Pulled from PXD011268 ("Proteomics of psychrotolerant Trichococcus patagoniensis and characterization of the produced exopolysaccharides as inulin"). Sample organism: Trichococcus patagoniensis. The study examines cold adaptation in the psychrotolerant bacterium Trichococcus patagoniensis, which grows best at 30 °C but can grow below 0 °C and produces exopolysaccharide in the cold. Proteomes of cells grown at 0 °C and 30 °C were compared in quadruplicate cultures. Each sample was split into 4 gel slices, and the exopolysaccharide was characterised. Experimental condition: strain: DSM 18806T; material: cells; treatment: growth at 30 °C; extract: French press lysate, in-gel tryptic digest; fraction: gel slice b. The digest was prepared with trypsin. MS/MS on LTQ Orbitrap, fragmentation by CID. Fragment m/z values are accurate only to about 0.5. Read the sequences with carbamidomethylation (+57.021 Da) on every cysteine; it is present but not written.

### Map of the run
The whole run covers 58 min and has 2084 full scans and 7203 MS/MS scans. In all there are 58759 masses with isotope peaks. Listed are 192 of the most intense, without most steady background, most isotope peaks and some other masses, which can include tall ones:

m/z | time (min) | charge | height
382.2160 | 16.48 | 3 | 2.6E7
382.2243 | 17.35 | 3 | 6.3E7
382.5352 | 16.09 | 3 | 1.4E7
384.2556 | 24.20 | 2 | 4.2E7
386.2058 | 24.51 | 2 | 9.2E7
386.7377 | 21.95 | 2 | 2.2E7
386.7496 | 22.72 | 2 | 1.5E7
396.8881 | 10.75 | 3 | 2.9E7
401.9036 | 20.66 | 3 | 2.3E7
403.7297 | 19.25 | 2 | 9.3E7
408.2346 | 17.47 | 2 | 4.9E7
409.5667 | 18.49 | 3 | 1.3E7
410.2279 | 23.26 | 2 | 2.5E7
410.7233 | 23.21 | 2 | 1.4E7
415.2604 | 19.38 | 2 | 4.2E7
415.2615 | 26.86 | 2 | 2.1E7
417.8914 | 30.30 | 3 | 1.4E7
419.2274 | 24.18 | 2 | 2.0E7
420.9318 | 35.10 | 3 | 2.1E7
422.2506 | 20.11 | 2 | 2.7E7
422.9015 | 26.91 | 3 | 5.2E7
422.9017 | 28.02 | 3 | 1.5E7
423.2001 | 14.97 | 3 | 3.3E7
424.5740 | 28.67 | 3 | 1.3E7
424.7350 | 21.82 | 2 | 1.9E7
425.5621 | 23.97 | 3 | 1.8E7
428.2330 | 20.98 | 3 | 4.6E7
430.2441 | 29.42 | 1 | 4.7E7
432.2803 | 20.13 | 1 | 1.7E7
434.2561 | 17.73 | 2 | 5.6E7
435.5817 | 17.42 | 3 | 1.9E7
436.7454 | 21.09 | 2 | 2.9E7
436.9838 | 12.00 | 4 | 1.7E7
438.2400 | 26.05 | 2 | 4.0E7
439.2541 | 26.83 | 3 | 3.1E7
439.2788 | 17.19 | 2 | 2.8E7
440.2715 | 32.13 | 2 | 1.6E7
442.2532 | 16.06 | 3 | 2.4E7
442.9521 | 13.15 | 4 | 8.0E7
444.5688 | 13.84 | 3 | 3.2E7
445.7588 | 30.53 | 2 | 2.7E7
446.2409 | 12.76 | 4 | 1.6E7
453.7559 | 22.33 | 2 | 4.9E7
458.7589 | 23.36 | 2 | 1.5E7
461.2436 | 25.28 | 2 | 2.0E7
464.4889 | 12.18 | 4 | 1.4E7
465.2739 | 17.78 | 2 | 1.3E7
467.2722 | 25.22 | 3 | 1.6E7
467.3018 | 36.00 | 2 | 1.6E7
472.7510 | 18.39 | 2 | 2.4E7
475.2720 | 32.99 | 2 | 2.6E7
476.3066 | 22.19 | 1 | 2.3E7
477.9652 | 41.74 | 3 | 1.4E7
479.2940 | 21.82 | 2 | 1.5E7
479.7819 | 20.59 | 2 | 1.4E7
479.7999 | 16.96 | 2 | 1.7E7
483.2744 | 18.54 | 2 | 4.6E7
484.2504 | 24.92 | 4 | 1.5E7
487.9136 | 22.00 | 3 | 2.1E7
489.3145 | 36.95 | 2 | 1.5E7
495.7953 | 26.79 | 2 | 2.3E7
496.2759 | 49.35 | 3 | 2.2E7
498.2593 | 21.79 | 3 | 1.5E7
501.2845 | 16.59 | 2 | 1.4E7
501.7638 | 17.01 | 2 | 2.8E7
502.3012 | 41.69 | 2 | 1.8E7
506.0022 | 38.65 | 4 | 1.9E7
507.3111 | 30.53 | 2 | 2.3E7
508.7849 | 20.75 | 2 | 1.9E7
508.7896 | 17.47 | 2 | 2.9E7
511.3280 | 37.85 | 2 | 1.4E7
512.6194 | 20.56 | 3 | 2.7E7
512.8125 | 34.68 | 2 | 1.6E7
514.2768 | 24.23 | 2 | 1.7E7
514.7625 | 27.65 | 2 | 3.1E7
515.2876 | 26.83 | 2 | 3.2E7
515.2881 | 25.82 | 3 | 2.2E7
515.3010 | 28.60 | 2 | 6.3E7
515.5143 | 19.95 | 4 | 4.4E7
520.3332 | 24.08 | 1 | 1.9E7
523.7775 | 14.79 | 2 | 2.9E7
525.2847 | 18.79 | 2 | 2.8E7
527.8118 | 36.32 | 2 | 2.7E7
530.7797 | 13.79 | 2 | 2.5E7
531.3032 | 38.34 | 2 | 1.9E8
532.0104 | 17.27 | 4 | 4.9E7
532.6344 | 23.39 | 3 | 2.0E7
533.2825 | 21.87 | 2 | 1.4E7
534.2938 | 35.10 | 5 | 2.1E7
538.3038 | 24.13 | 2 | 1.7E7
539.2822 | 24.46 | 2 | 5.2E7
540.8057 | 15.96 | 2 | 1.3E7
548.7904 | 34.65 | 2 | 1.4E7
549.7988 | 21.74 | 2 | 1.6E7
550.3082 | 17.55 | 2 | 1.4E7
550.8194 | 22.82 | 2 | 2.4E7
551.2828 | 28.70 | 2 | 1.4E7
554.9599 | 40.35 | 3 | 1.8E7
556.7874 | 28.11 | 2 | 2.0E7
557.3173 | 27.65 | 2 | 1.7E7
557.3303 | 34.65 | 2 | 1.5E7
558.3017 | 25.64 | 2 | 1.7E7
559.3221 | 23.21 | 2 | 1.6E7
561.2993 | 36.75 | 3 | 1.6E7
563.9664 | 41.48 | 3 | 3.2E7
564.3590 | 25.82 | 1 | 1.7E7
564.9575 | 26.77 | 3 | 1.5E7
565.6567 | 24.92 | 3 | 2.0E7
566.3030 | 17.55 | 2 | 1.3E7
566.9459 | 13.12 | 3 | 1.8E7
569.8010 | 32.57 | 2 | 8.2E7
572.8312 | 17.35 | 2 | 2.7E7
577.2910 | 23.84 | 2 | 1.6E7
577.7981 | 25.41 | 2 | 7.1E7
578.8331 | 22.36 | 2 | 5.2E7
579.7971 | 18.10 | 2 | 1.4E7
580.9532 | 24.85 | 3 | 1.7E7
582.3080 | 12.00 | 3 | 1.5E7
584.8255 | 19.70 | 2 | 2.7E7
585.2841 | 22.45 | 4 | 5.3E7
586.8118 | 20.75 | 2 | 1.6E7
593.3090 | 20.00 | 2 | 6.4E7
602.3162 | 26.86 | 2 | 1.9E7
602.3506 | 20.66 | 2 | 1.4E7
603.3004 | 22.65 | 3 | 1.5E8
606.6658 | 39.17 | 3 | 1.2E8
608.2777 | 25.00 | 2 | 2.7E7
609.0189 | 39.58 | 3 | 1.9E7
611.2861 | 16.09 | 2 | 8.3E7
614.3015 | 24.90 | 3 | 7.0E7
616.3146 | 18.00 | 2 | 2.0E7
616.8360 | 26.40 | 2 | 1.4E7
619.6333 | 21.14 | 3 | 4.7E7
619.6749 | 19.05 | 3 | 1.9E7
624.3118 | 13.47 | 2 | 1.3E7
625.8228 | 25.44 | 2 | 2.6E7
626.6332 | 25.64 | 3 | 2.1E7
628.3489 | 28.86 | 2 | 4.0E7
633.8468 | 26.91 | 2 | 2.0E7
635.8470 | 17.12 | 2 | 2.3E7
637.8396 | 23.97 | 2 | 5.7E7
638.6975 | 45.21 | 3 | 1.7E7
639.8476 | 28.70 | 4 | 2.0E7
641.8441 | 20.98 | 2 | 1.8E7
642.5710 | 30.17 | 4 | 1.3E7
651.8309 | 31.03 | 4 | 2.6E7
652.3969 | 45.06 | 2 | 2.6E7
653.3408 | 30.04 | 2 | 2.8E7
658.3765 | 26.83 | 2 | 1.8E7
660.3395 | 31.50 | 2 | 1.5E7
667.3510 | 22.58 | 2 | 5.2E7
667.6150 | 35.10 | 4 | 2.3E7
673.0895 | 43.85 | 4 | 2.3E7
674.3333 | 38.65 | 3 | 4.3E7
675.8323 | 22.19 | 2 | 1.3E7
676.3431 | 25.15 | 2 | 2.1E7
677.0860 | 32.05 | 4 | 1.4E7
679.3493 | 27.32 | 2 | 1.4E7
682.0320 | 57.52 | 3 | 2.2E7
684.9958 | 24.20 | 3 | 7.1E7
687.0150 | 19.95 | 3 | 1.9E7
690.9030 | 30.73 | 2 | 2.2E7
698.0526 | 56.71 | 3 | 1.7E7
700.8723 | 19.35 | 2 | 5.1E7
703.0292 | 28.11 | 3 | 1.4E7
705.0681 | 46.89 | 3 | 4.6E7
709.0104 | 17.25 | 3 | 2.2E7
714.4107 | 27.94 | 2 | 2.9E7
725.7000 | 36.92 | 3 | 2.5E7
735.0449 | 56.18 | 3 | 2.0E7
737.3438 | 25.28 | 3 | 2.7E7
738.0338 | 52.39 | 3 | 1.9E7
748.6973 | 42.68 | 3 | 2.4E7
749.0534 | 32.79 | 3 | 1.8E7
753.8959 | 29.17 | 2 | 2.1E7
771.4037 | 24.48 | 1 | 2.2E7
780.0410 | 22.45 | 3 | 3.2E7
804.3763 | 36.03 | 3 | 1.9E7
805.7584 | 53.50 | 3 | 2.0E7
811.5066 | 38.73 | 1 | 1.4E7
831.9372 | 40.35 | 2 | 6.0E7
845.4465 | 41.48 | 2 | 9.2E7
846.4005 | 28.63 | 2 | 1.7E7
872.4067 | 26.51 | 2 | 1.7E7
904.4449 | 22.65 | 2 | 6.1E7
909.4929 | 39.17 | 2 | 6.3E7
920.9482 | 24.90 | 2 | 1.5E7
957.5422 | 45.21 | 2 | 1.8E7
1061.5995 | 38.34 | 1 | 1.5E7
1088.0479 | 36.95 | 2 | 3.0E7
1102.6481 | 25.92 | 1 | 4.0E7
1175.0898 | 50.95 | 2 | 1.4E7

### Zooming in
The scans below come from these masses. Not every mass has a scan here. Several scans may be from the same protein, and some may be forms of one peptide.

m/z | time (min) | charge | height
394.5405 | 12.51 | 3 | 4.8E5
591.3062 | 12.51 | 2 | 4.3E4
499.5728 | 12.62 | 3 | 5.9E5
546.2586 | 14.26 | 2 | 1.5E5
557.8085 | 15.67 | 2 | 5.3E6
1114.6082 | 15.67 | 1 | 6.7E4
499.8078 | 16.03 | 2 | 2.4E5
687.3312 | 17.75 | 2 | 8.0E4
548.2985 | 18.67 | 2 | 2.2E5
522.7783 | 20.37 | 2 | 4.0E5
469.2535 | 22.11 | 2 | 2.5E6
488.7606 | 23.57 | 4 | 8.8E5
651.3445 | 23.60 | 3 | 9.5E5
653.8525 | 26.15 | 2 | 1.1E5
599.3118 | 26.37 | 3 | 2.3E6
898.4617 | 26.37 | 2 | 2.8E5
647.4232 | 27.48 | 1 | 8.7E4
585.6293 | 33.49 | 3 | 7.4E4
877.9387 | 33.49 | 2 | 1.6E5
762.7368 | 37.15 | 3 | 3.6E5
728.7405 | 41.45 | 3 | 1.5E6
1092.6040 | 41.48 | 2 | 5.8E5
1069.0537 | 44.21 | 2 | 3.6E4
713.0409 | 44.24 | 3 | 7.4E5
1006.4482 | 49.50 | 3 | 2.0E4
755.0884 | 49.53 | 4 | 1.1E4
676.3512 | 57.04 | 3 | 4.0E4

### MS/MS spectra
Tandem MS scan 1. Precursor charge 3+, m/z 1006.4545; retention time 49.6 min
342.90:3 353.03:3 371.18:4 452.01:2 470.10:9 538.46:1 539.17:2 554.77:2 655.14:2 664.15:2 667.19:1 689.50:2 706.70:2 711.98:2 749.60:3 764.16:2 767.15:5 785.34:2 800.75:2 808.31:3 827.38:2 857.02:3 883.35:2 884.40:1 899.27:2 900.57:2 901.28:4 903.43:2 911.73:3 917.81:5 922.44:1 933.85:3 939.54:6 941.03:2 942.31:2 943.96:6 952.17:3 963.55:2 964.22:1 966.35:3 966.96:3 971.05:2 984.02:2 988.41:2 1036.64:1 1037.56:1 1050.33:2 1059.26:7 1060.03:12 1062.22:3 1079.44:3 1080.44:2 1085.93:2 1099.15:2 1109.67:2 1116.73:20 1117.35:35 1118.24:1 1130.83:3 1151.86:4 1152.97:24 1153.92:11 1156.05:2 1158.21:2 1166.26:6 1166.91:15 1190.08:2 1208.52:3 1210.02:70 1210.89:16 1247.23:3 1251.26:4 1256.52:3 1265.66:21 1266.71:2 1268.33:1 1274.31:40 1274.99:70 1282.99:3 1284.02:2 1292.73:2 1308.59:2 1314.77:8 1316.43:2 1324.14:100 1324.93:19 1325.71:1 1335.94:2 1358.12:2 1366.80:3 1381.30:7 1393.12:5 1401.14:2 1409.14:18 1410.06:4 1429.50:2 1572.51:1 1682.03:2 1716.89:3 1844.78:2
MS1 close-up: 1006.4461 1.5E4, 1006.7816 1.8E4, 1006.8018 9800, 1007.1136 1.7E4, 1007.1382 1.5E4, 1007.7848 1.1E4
Likeliest peptide: SLGLVESVDDAEEMMGASIEHQPNEDSK
ID confidence: fairly high
Lower-ranked matches: none found
Protein: Gluconate kinase (FGGY family) (C8U37_12330, A0A2T5IBQ5)
Labelled peaks: 1324.14 y24^2; 1274.99 y23^2; 1210.02 y22^2; 1117.35 y20^2; 1265.66 y11-H2O or y23-H2O^2; 1409.14 y26^2; 1166.91 y21^2; 470.10 b5; 371.18 b4; 966.35 y17^2; 785.34 b8; 689.50 y6

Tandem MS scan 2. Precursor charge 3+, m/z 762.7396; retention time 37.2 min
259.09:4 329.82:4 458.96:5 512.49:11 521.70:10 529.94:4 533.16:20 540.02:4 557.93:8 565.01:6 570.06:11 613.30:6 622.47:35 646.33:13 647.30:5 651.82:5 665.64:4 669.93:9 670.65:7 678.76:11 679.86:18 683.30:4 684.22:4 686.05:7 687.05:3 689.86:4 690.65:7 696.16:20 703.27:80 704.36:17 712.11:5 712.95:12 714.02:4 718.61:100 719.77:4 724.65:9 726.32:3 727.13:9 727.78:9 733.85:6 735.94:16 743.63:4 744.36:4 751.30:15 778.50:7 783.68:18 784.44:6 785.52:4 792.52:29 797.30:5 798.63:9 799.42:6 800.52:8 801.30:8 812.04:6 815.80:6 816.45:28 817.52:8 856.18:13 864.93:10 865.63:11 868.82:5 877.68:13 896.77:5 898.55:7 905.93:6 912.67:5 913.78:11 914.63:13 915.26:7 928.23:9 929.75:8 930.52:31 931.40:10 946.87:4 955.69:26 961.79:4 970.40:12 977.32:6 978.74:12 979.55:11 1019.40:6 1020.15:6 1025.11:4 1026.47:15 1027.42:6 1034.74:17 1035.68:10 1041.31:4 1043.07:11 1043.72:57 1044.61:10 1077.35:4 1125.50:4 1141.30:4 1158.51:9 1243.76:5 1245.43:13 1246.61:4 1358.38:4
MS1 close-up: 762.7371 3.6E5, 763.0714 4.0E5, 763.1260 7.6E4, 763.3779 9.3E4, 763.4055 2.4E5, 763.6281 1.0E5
Likeliest peptide: no reliable match

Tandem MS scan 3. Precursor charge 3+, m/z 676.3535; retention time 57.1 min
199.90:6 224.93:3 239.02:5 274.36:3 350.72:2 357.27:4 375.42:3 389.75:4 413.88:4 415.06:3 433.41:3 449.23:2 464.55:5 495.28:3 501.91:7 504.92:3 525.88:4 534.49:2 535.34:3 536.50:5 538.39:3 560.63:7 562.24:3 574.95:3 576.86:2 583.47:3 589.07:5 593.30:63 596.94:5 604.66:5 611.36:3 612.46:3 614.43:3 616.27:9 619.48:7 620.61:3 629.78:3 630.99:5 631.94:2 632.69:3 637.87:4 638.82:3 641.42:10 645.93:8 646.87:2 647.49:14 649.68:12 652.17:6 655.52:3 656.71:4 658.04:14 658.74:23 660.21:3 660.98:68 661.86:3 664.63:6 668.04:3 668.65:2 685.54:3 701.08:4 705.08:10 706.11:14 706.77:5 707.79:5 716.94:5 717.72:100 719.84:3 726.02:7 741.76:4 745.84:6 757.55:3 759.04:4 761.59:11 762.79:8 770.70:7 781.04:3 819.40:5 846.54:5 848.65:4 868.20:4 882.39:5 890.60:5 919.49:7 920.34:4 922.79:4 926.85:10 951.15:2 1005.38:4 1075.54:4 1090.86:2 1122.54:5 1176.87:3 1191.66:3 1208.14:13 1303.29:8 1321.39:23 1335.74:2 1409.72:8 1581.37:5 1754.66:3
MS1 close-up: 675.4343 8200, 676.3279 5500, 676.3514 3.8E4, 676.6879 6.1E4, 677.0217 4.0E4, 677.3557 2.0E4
Likeliest peptide: VVKHELCHYHLHLEGR
ID confidence: low
Lower-ranked matches: none found
Protein: Protein SprT-like (C8U37_10568, A0A2T5IMX9), if the peptide is right
Labelled peaks: 717.72 y11^2; 660.98 y10^2; 593.30 b5; 1321.39 y10; 706.11 b6; 926.85 b15^2

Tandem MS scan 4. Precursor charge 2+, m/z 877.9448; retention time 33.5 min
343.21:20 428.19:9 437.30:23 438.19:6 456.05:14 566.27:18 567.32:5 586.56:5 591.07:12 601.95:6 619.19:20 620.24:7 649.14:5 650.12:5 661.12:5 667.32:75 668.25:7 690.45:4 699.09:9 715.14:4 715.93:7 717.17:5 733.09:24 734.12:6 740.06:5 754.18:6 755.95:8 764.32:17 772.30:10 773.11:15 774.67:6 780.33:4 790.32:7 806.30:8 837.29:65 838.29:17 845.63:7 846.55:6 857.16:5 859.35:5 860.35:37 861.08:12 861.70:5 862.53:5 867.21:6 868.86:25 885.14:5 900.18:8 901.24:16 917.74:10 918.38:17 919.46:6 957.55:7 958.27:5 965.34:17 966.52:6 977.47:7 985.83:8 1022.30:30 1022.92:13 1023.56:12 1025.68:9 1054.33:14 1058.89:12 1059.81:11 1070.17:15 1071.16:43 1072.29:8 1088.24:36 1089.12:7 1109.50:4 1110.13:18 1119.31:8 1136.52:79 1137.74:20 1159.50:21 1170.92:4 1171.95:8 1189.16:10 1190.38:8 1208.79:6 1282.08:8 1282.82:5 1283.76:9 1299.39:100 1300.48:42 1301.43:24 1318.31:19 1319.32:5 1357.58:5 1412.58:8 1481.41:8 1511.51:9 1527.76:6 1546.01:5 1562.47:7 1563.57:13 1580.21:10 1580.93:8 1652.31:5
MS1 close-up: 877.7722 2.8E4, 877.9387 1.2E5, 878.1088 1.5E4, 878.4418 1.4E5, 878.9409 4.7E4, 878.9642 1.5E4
Likeliest peptide: INDIYNGQGITEYVR
ID confidence: high
Lower-ranked matches: none found
Protein: Phosphopentomutase (deoB, A0A2T5ILM8)
Labelled peaks: 1299.39 y11; 1136.52 y10; 667.32 y5; 837.29 y7; 1300.48 y11 M+1; 1088.24 b10; 1022.30 y9; 868.86 precursor-H2O^2; 733.09 b6; 437.30 y3; 343.21 b3; 619.19 b5; 1318.31 b12; 566.27 y4; 764.32 y13^2; 838.29 y7 M+1; 918.38 b8; 965.34 y8; 901.24 b8-NH3; 773.11 b7-NH3; 456.05 b4; 1563.57 b14-NH3; 591.07 a5; 772.30 b7-H2O; 428.19 a4; 900.18 b8-H2O; 1412.58 y12; 1481.41 b13; 790.32 b7; 668.25 y5 M+1; 620.24 b5 M+1; 1089.12 b10 M+1; 1562.47 b14-H2O; 966.52 y8 M+1; 1527.76 y13; 734.12 b6 M+1; 919.46 b8 M+1; 649.14 y5-H2O; 1319.32 b12 M+1; 567.32 y4 M+1; 958.27 b9-NH3; 715.14 b6-H2O; 780.33 y6

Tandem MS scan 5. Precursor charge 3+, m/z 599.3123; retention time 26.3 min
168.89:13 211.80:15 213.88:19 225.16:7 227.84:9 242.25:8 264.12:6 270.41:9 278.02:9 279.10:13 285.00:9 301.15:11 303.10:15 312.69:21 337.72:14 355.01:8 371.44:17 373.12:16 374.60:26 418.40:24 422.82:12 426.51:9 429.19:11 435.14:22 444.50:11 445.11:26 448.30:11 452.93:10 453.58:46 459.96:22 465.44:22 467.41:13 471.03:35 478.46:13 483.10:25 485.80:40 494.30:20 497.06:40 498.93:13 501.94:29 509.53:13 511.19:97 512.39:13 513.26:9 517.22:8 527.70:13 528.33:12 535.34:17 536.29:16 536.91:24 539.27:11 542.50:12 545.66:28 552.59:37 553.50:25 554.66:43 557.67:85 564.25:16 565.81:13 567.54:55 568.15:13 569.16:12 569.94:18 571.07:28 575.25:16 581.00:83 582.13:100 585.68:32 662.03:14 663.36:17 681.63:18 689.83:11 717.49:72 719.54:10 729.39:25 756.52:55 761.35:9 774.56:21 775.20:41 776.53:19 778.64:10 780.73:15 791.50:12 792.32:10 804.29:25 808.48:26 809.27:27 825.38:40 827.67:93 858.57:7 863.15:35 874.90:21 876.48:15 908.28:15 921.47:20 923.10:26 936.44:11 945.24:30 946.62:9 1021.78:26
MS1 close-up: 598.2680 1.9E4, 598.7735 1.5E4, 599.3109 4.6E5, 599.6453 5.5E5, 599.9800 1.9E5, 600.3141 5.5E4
Likeliest peptide: AAAASNHEVGLLDETVAK
ID confidence: high
Lower-ranked matches: none found
Protein: Fumarate hydratase class II (fumC, A0A2T5I976)
Labelled peaks: 511.19 b11^2; 827.67 y16^2; 756.52 y14^2; 567.54 b12^2; 775.20 y7; 825.38 b17^2; 863.15 y17^2; 945.24 y9; 213.88 b3; 908.28 b10; 662.03 y6; 689.83 b14^2; 285.00 b4; 355.01 b5-NH3

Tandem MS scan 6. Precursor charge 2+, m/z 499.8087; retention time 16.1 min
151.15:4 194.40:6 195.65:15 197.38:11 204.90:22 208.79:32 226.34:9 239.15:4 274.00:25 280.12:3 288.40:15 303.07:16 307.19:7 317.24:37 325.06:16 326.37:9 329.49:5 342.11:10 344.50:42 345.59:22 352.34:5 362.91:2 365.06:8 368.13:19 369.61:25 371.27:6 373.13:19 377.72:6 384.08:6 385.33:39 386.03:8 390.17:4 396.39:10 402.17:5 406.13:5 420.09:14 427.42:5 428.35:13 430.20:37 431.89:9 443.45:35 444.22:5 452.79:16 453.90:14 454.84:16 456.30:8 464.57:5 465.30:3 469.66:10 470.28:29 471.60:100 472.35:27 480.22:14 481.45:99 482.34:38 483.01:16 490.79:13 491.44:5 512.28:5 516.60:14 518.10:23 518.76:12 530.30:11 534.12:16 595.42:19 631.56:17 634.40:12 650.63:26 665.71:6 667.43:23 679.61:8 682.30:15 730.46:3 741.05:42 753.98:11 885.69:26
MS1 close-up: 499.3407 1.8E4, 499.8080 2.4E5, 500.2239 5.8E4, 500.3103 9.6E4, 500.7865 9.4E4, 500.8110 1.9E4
Likeliest peptide: none found

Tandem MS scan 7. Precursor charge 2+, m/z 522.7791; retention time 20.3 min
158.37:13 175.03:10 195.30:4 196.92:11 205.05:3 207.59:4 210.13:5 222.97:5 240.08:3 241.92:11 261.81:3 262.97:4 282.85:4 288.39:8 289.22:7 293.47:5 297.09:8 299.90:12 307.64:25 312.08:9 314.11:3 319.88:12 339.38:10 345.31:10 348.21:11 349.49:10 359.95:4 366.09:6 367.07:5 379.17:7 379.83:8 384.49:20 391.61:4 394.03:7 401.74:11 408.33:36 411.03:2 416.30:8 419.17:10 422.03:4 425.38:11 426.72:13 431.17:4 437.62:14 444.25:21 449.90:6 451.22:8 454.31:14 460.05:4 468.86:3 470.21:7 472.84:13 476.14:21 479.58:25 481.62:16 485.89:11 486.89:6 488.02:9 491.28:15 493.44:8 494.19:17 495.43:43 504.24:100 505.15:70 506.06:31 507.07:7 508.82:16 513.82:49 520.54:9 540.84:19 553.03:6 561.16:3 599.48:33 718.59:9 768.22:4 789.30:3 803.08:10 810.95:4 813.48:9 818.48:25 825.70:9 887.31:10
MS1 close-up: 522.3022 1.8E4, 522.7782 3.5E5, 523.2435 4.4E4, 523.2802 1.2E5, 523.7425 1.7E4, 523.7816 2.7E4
Likeliest peptide: not identified

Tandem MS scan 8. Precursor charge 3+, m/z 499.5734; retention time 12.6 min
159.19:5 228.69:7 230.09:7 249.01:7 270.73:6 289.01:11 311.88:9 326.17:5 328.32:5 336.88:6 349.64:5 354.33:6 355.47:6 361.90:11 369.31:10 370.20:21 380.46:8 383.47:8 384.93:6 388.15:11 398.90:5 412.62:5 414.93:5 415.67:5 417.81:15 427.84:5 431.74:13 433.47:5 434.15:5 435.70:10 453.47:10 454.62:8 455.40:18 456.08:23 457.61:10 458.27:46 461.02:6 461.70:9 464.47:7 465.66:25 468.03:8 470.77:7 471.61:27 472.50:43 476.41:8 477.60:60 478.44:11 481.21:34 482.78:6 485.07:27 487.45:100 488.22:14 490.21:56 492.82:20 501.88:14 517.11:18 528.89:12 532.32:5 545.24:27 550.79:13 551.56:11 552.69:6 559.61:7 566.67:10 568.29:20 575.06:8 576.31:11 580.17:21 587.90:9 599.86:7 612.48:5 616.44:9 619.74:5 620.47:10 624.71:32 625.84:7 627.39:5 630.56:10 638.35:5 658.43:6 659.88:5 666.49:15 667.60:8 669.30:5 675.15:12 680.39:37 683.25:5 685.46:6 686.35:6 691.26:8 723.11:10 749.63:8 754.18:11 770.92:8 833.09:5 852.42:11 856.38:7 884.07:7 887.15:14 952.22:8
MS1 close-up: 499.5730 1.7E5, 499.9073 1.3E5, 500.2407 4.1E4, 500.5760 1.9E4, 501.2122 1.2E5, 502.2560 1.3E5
Likeliest peptide: none found

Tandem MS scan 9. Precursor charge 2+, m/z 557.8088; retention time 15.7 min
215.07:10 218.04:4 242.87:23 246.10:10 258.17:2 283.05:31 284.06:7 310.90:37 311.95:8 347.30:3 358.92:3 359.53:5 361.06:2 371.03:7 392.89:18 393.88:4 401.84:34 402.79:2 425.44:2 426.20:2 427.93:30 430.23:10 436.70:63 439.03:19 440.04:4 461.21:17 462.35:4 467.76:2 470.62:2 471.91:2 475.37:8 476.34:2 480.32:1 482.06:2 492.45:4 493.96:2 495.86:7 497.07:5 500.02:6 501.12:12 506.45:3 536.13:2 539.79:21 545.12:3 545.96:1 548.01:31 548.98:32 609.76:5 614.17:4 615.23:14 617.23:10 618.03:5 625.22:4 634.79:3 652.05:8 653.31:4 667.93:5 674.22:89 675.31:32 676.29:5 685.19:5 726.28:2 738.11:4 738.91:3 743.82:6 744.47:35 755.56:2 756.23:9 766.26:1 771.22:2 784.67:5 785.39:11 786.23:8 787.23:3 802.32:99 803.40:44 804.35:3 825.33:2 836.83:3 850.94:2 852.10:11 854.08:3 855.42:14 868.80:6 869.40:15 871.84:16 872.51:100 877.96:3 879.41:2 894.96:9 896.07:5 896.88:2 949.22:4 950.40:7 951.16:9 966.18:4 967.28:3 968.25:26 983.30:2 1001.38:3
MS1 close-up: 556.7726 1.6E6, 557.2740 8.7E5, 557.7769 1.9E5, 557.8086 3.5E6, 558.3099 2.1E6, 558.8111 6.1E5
Likeliest peptide: LEQENAAIVK
ID confidence: high
Lower-ranked matches: none found
Protein: Fumarate hydratase class II (fumC, A0A2T5I976)
Labelled peaks: 872.51 y8; 436.70 y8^2; 744.47 y7; 548.98 precursor-H2O^2; 968.25 b9; 242.87 b2; 869.40 b8; 615.23 y6; 855.42 y8-NH3; 501.12 y5; 246.10 y2; 215.07 a2; 430.23 y4; 756.23 b7; 950.40 b9-H2O; 371.03 b3; 500.02 b4; 685.19 b6; 738.11 b7-H2O; 614.17 b5; 1001.38 y9

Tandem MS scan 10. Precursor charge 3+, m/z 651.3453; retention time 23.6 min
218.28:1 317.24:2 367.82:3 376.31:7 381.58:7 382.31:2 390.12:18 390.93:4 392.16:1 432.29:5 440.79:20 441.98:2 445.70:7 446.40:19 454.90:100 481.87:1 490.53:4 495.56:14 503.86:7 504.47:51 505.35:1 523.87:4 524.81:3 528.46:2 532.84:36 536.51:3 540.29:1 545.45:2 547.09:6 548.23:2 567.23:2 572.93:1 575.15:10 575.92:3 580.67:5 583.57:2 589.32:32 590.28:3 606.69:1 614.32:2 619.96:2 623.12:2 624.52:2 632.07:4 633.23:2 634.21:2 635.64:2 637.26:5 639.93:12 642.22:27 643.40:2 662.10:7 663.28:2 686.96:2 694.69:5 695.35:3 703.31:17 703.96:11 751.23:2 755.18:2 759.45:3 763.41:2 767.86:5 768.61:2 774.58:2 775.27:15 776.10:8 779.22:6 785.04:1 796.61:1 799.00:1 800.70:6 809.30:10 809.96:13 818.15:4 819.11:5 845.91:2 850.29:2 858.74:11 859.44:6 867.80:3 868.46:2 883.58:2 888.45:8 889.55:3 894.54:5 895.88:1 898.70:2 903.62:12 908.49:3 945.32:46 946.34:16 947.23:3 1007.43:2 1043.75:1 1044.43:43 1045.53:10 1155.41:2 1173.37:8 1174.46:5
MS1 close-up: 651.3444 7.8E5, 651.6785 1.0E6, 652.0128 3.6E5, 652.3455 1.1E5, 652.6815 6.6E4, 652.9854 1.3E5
Relative to scan 5, the neutral mass is about 156.10 Da heavier. Shared peaks include that scan's y6, y7 and y9. Moved by the same mass, divided by the ion's charge: scan 5's b11^2 to 589.32 (b12^2 here), b14^2 to 767.86 (b15^2 here), b17^2 to 903.62 (b18^2 here).
Likeliest peptide: RAAAASNHEVGLLDETVAK
ID confidence: high
Lower-ranked matches: none found
Protein: Fumarate hydratase class II (fumC, A0A2T5I976)
Labelled peaks: 454.90 b9^2; 504.47 b10^2 or y14^3; 945.32 y9; 1044.43 y10; 532.84 b11^2; 589.32 b12^2; 642.22 b7; 390.12 b8^2; 703.31 b14^2; 946.34 y9 M+1; 775.27 y7; 495.56 b10-NH3^2 or b10-H2O^2; 903.62 b18^2; 858.74 b17-H2O^2; 1045.53 y10 M+1; 809.30 b16-H2O^2; 1173.37 y11; 776.10 y7 M+1; 888.45 y8; 662.10 y6; 779.22 b8; 547.09 y5; 767.86 b15^2; 1174.46 y11 M+1; 889.55 y8 M+1; 867.80 b17^2; 1007.43 b10; 663.28 y6 M+1; 643.40 b7 M+1; 548.23 y5 M+1

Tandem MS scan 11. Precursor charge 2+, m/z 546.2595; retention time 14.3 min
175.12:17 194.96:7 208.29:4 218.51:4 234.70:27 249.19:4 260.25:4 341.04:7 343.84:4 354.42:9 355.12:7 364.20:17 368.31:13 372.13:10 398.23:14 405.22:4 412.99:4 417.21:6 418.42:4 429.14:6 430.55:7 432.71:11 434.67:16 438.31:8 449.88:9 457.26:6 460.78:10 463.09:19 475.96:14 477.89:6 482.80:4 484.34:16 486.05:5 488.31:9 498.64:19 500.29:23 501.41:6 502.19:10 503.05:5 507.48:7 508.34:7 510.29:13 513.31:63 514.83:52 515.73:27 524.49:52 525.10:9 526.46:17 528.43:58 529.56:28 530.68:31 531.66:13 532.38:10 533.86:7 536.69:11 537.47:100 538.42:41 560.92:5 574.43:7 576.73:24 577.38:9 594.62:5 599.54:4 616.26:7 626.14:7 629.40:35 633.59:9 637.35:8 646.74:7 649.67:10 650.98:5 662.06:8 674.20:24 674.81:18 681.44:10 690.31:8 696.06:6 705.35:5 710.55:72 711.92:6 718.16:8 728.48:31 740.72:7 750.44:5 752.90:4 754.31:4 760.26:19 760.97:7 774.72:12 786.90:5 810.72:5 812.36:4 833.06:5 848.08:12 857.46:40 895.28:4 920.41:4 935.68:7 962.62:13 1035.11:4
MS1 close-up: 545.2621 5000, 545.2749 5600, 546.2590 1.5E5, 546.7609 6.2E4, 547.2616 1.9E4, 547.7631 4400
Likeliest peptide: AYEVNPENR
ID confidence: high
Lower-ranked matches: none found
Protein: Alpha-amylase (C8U37_11177, A0A2T5IJK0)
Labelled peaks: 537.47 precursor-H2O^2; 857.46 y7; 629.40 y5; 728.48 y6; 674.20 b6; 463.09 b4; 175.12 y1; 364.20 b3; 577.38 b5

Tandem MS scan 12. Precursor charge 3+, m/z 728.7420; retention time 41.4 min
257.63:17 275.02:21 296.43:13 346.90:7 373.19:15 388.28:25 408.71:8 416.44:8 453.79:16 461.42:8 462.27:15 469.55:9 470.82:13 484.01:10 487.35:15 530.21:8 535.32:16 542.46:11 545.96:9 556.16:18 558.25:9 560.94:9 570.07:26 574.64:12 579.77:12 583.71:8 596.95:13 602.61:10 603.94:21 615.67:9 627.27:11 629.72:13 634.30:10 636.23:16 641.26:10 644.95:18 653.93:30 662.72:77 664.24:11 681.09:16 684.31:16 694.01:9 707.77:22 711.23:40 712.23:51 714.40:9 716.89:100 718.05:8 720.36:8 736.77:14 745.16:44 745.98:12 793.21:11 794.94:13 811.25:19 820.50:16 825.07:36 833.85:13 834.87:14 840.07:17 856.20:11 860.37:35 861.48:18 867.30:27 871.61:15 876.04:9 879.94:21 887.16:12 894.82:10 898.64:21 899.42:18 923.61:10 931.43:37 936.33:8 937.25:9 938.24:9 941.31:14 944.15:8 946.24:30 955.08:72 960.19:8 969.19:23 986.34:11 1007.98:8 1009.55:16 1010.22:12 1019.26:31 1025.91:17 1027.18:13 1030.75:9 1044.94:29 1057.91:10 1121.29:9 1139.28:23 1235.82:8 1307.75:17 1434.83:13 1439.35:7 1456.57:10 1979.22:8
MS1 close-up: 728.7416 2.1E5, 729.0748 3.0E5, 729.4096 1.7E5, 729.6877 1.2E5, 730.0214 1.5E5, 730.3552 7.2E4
Likeliest peptide: QIALGGTAVGTGLNADPIFIQK
ID confidence: high
Lower-ranked matches: none found
Protein: Fumarate hydratase class II (fumC, A0A2T5I976)
Labelled peaks: 662.72 b15^2; 955.08 b20^2; 712.23 b8; 745.16 y6; 711.23 b16-H2O^2; 931.43 y8; 825.07 b18^2; 860.37 y7; 1019.26 b21^2; 946.24 b20-H2O^2; 653.93 b15-H2O^2; 570.07 b13^2; 388.28 y3; 969.19 b11; 275.02 y2; 879.94 y18^2; 811.25 b9; 861.48 y7 M+1; 535.32 y4; 373.19 y6^2; 736.77 y14^2; 745.98 y6 M+1; 579.77 y10^2; 793.21 b9-H2O; 627.27 b14^2; 641.26 b7; 936.33 y19^2; 720.36 b16^2; 1439.35 b16

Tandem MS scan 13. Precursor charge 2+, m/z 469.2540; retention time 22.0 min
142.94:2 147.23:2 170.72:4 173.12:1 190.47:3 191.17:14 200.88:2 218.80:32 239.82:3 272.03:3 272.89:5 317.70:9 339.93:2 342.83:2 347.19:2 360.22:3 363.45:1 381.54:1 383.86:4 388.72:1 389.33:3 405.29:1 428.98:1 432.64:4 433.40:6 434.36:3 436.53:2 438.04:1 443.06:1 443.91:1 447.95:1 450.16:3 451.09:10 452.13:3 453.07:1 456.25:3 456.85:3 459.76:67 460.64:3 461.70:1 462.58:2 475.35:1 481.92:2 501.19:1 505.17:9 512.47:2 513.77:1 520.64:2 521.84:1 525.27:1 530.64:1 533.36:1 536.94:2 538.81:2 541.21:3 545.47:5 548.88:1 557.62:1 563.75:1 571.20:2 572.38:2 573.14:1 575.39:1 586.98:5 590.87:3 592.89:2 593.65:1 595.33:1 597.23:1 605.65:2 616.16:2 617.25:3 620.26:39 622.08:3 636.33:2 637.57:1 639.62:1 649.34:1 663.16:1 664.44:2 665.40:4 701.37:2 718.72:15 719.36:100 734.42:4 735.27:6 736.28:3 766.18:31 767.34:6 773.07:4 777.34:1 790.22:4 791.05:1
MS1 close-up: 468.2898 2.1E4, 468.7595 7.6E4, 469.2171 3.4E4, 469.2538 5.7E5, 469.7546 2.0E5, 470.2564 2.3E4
Likeliest peptide: AFVDGTSLK
ID confidence: high
Lower-ranked matches: none found
Protein: Fumarate hydratase class II (fumC, A0A2T5I976)
Labelled peaks: 719.36 y7; 459.76 precursor-H2O^2; 620.26 y6; 218.80 b2; 191.17 a2; 505.17 y5; 701.37 y7-H2O

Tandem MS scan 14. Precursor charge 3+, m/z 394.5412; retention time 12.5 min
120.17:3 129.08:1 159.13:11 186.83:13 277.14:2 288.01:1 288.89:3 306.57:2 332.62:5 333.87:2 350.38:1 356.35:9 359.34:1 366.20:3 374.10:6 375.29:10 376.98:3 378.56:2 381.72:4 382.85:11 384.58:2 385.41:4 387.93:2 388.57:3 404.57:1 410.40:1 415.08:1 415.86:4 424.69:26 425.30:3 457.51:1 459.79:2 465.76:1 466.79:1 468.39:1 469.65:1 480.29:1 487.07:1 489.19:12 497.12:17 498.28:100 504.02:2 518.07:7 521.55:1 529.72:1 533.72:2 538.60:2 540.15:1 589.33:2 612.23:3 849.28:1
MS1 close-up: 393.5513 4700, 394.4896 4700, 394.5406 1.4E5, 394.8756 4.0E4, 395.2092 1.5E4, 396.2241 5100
Likeliest peptide: DAFVHTHGAVK
ID confidence: high
Lower-ranked matches: none found
Protein: Fumarate hydratase class II (fumC, A0A2T5I976)
Labelled peaks: 498.28 y9^2; 424.69 y8^2; 186.83 b2; 489.19 y9-H2O^2; 159.13 y3^2; 375.29 y7^2; 356.35 y10^3; 518.07 b10^2; 374.10 y4; 332.62 y9^3; 366.20 y7-H2O^2; 612.23 y6; 388.57 precursor-H2O^3; 306.57 y6^2; 333.87 b3

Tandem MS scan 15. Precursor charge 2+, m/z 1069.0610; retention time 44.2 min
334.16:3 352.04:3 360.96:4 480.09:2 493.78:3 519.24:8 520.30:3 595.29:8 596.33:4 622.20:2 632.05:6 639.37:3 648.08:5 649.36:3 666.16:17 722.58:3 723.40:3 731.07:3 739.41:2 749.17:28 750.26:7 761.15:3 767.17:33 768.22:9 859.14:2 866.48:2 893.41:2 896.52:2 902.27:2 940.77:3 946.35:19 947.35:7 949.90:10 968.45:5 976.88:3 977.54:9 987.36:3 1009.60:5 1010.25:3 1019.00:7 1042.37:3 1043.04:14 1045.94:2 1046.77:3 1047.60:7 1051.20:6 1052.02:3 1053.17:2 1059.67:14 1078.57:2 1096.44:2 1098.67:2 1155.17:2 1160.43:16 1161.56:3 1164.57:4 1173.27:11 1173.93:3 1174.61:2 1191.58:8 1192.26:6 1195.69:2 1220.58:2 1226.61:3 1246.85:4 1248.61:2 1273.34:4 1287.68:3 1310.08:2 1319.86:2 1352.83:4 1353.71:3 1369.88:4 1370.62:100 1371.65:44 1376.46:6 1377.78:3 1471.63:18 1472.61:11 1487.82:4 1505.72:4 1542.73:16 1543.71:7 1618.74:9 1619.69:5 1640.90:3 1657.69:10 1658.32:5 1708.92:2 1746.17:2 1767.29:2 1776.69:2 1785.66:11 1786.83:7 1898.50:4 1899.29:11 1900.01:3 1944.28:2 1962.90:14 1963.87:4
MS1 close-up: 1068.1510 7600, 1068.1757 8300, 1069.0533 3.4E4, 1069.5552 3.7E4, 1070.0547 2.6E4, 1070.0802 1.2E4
Likeliest peptide: THLQDATPLTLGQEISAWR
ID confidence: high
Lower-ranked matches: none found
Protein: Fumarate hydratase class II (fumC, A0A2T5I976)
Labelled peaks: 1370.62 y12; 1371.65 y12 M+1; 767.17 b7; 749.17 b7-H2O; 946.35 y8; 1471.63 y13; 666.16 b6; 1160.43 y10; 1542.73 y14; 1962.90 b18; 1472.61 y13 M+1; 1785.66 y16; 1657.69 y15; 949.90 y17^2; 768.22 b7 M+1; 1618.74 b15; 977.54 b9; 1191.58 b11; 519.24 y4; 595.29 b5; 947.35 y8 M+1; 1786.83 y16 M+1; 1543.71 y14 M+1; 1376.46 b13; 648.08 b6-H2O; 1619.69 b15 M+1; 1505.72 b14; 1963.87 b18 M+1; 360.96 y2; 761.15 y6; 520.30 y4 M+1; 334.16 b3-H2O; 352.04 b3; 1042.37 y9-NH3; 649.36 b6-NH3; 1161.56 y10 M+1; 1078.57 b10; 480.09 b4; 1174.61 b11-NH3; 1776.69 b17; 1248.61 b12

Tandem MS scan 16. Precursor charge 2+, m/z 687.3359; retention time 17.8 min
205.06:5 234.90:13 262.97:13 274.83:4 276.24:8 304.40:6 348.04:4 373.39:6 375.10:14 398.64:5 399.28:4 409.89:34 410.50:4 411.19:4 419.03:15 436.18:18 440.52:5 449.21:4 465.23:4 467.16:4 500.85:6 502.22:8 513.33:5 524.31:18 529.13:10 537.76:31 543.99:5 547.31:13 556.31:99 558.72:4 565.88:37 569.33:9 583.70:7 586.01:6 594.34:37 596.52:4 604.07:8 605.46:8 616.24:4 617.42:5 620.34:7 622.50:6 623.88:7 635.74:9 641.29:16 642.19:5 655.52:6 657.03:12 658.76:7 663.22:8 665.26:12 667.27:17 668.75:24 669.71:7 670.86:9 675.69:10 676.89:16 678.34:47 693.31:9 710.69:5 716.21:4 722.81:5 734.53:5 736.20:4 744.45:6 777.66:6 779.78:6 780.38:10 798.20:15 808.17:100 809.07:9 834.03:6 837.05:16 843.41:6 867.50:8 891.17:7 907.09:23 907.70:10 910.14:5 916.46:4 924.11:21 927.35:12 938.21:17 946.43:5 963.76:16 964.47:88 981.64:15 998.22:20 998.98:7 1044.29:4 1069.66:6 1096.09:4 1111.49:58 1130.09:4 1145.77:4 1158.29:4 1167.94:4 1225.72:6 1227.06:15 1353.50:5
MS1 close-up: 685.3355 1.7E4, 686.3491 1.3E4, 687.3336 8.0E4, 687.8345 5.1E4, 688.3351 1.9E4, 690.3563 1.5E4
Likeliest peptide: YVM(+15.99)GVDVGTTSTK
ID confidence: high
Lower-ranked matches: none found
Protein: Gluconate kinase (FGGY family) (C8U37_12330, A0A2T5IBQ5)
Labelled peaks: 808.17 y8; 556.31 y11^2; 964.47 y10; 1111.49 y11; 678.34 precursor-H2O^2; 594.34 y6; 565.88 b5; 409.89 b3; 907.09 y9; 436.18 y4; 938.21 b9; 837.05 b8; 419.03 y4-NH3; 262.97 b2; 234.90 a2; 780.38 b7; 809.07 y8 M+1; 693.31 y7; 663.22 b6-H2O; 467.16 b4

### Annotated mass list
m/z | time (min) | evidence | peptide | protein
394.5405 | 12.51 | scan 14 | DAFVHTHGAVK | fumC
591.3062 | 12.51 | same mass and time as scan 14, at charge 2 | DAFVHTHGAVK | fumC
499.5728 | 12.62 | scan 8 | unlabelled | -
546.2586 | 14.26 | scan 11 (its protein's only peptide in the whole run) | AYEVNPENR | Alpha-amylase (A0A2T5IJK0) (rests on one peptide)
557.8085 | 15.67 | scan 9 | LEQENAAIVK | fumC
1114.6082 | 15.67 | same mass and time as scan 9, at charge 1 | LEQENAAIVK | fumC
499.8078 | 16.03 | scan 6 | unlabelled | -
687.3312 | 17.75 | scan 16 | YVM(+15.99)GVDVGTTSTK | Gluconate kinase (FGGY family) (A0A2T5IBQ5)
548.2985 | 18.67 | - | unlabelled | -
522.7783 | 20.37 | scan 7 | unlabelled | -
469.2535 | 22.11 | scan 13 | AFVDGTSLK | fumC
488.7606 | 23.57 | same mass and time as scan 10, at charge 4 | RAAAASNHEVGLLDETVAK | fumC
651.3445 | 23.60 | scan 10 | RAAAASNHEVGLLDETVAK | fumC
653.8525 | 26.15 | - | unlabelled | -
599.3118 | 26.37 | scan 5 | AAAASNHEVGLLDETVAK | fumC
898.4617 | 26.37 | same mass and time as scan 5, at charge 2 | AAAASNHEVGLLDETVAK | fumC
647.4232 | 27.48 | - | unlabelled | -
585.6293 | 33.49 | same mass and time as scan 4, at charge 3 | INDIYNGQGITEYVR | deoB
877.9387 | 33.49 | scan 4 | INDIYNGQGITEYVR | deoB
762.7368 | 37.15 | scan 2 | unlabelled | -
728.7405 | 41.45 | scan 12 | QIALGGTAVGTGLNADPIFIQK | fumC
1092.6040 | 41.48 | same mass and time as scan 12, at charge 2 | QIALGGTAVGTGLNADPIFIQK | fumC
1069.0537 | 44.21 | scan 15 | THLQDATPLTLGQEISAWR | fumC
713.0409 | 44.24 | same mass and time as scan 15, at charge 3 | THLQDATPLTLGQEISAWR | fumC
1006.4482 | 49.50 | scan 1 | SLGLVESVDDAEEMMGASIEHQPNEDSK | Gluconate kinase (FGGY family) (A0A2T5IBQ5)
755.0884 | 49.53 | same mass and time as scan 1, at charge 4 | SLGLVESVDDAEEMMGASIEHQPNEDSK | Gluconate kinase (FGGY family) (A0A2T5IBQ5)
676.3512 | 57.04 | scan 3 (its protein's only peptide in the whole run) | VVKHELCHYHLHLEGR (only a guess) | Protein SprT-like (A0A2T5IMX9), if the peptide is right (rests on one peptide)

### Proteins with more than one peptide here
- Scans 1 and 16: 2 peptides of Gluconate kinase (FGGY family) (C8U37_12330, A0A2T5IBQ5). These scans cover residues 5-17 and 448-475 of its 499 residues.
- Scans 5, 9, 10, 12, 13, 14 and 15: 7 peptides of Fumarate hydratase class II (fumC, A0A2T5I976). These scans cover residues 52-70, 167-176, 180-198, 217-238, 265-275 and 421-429 of its 453 residues.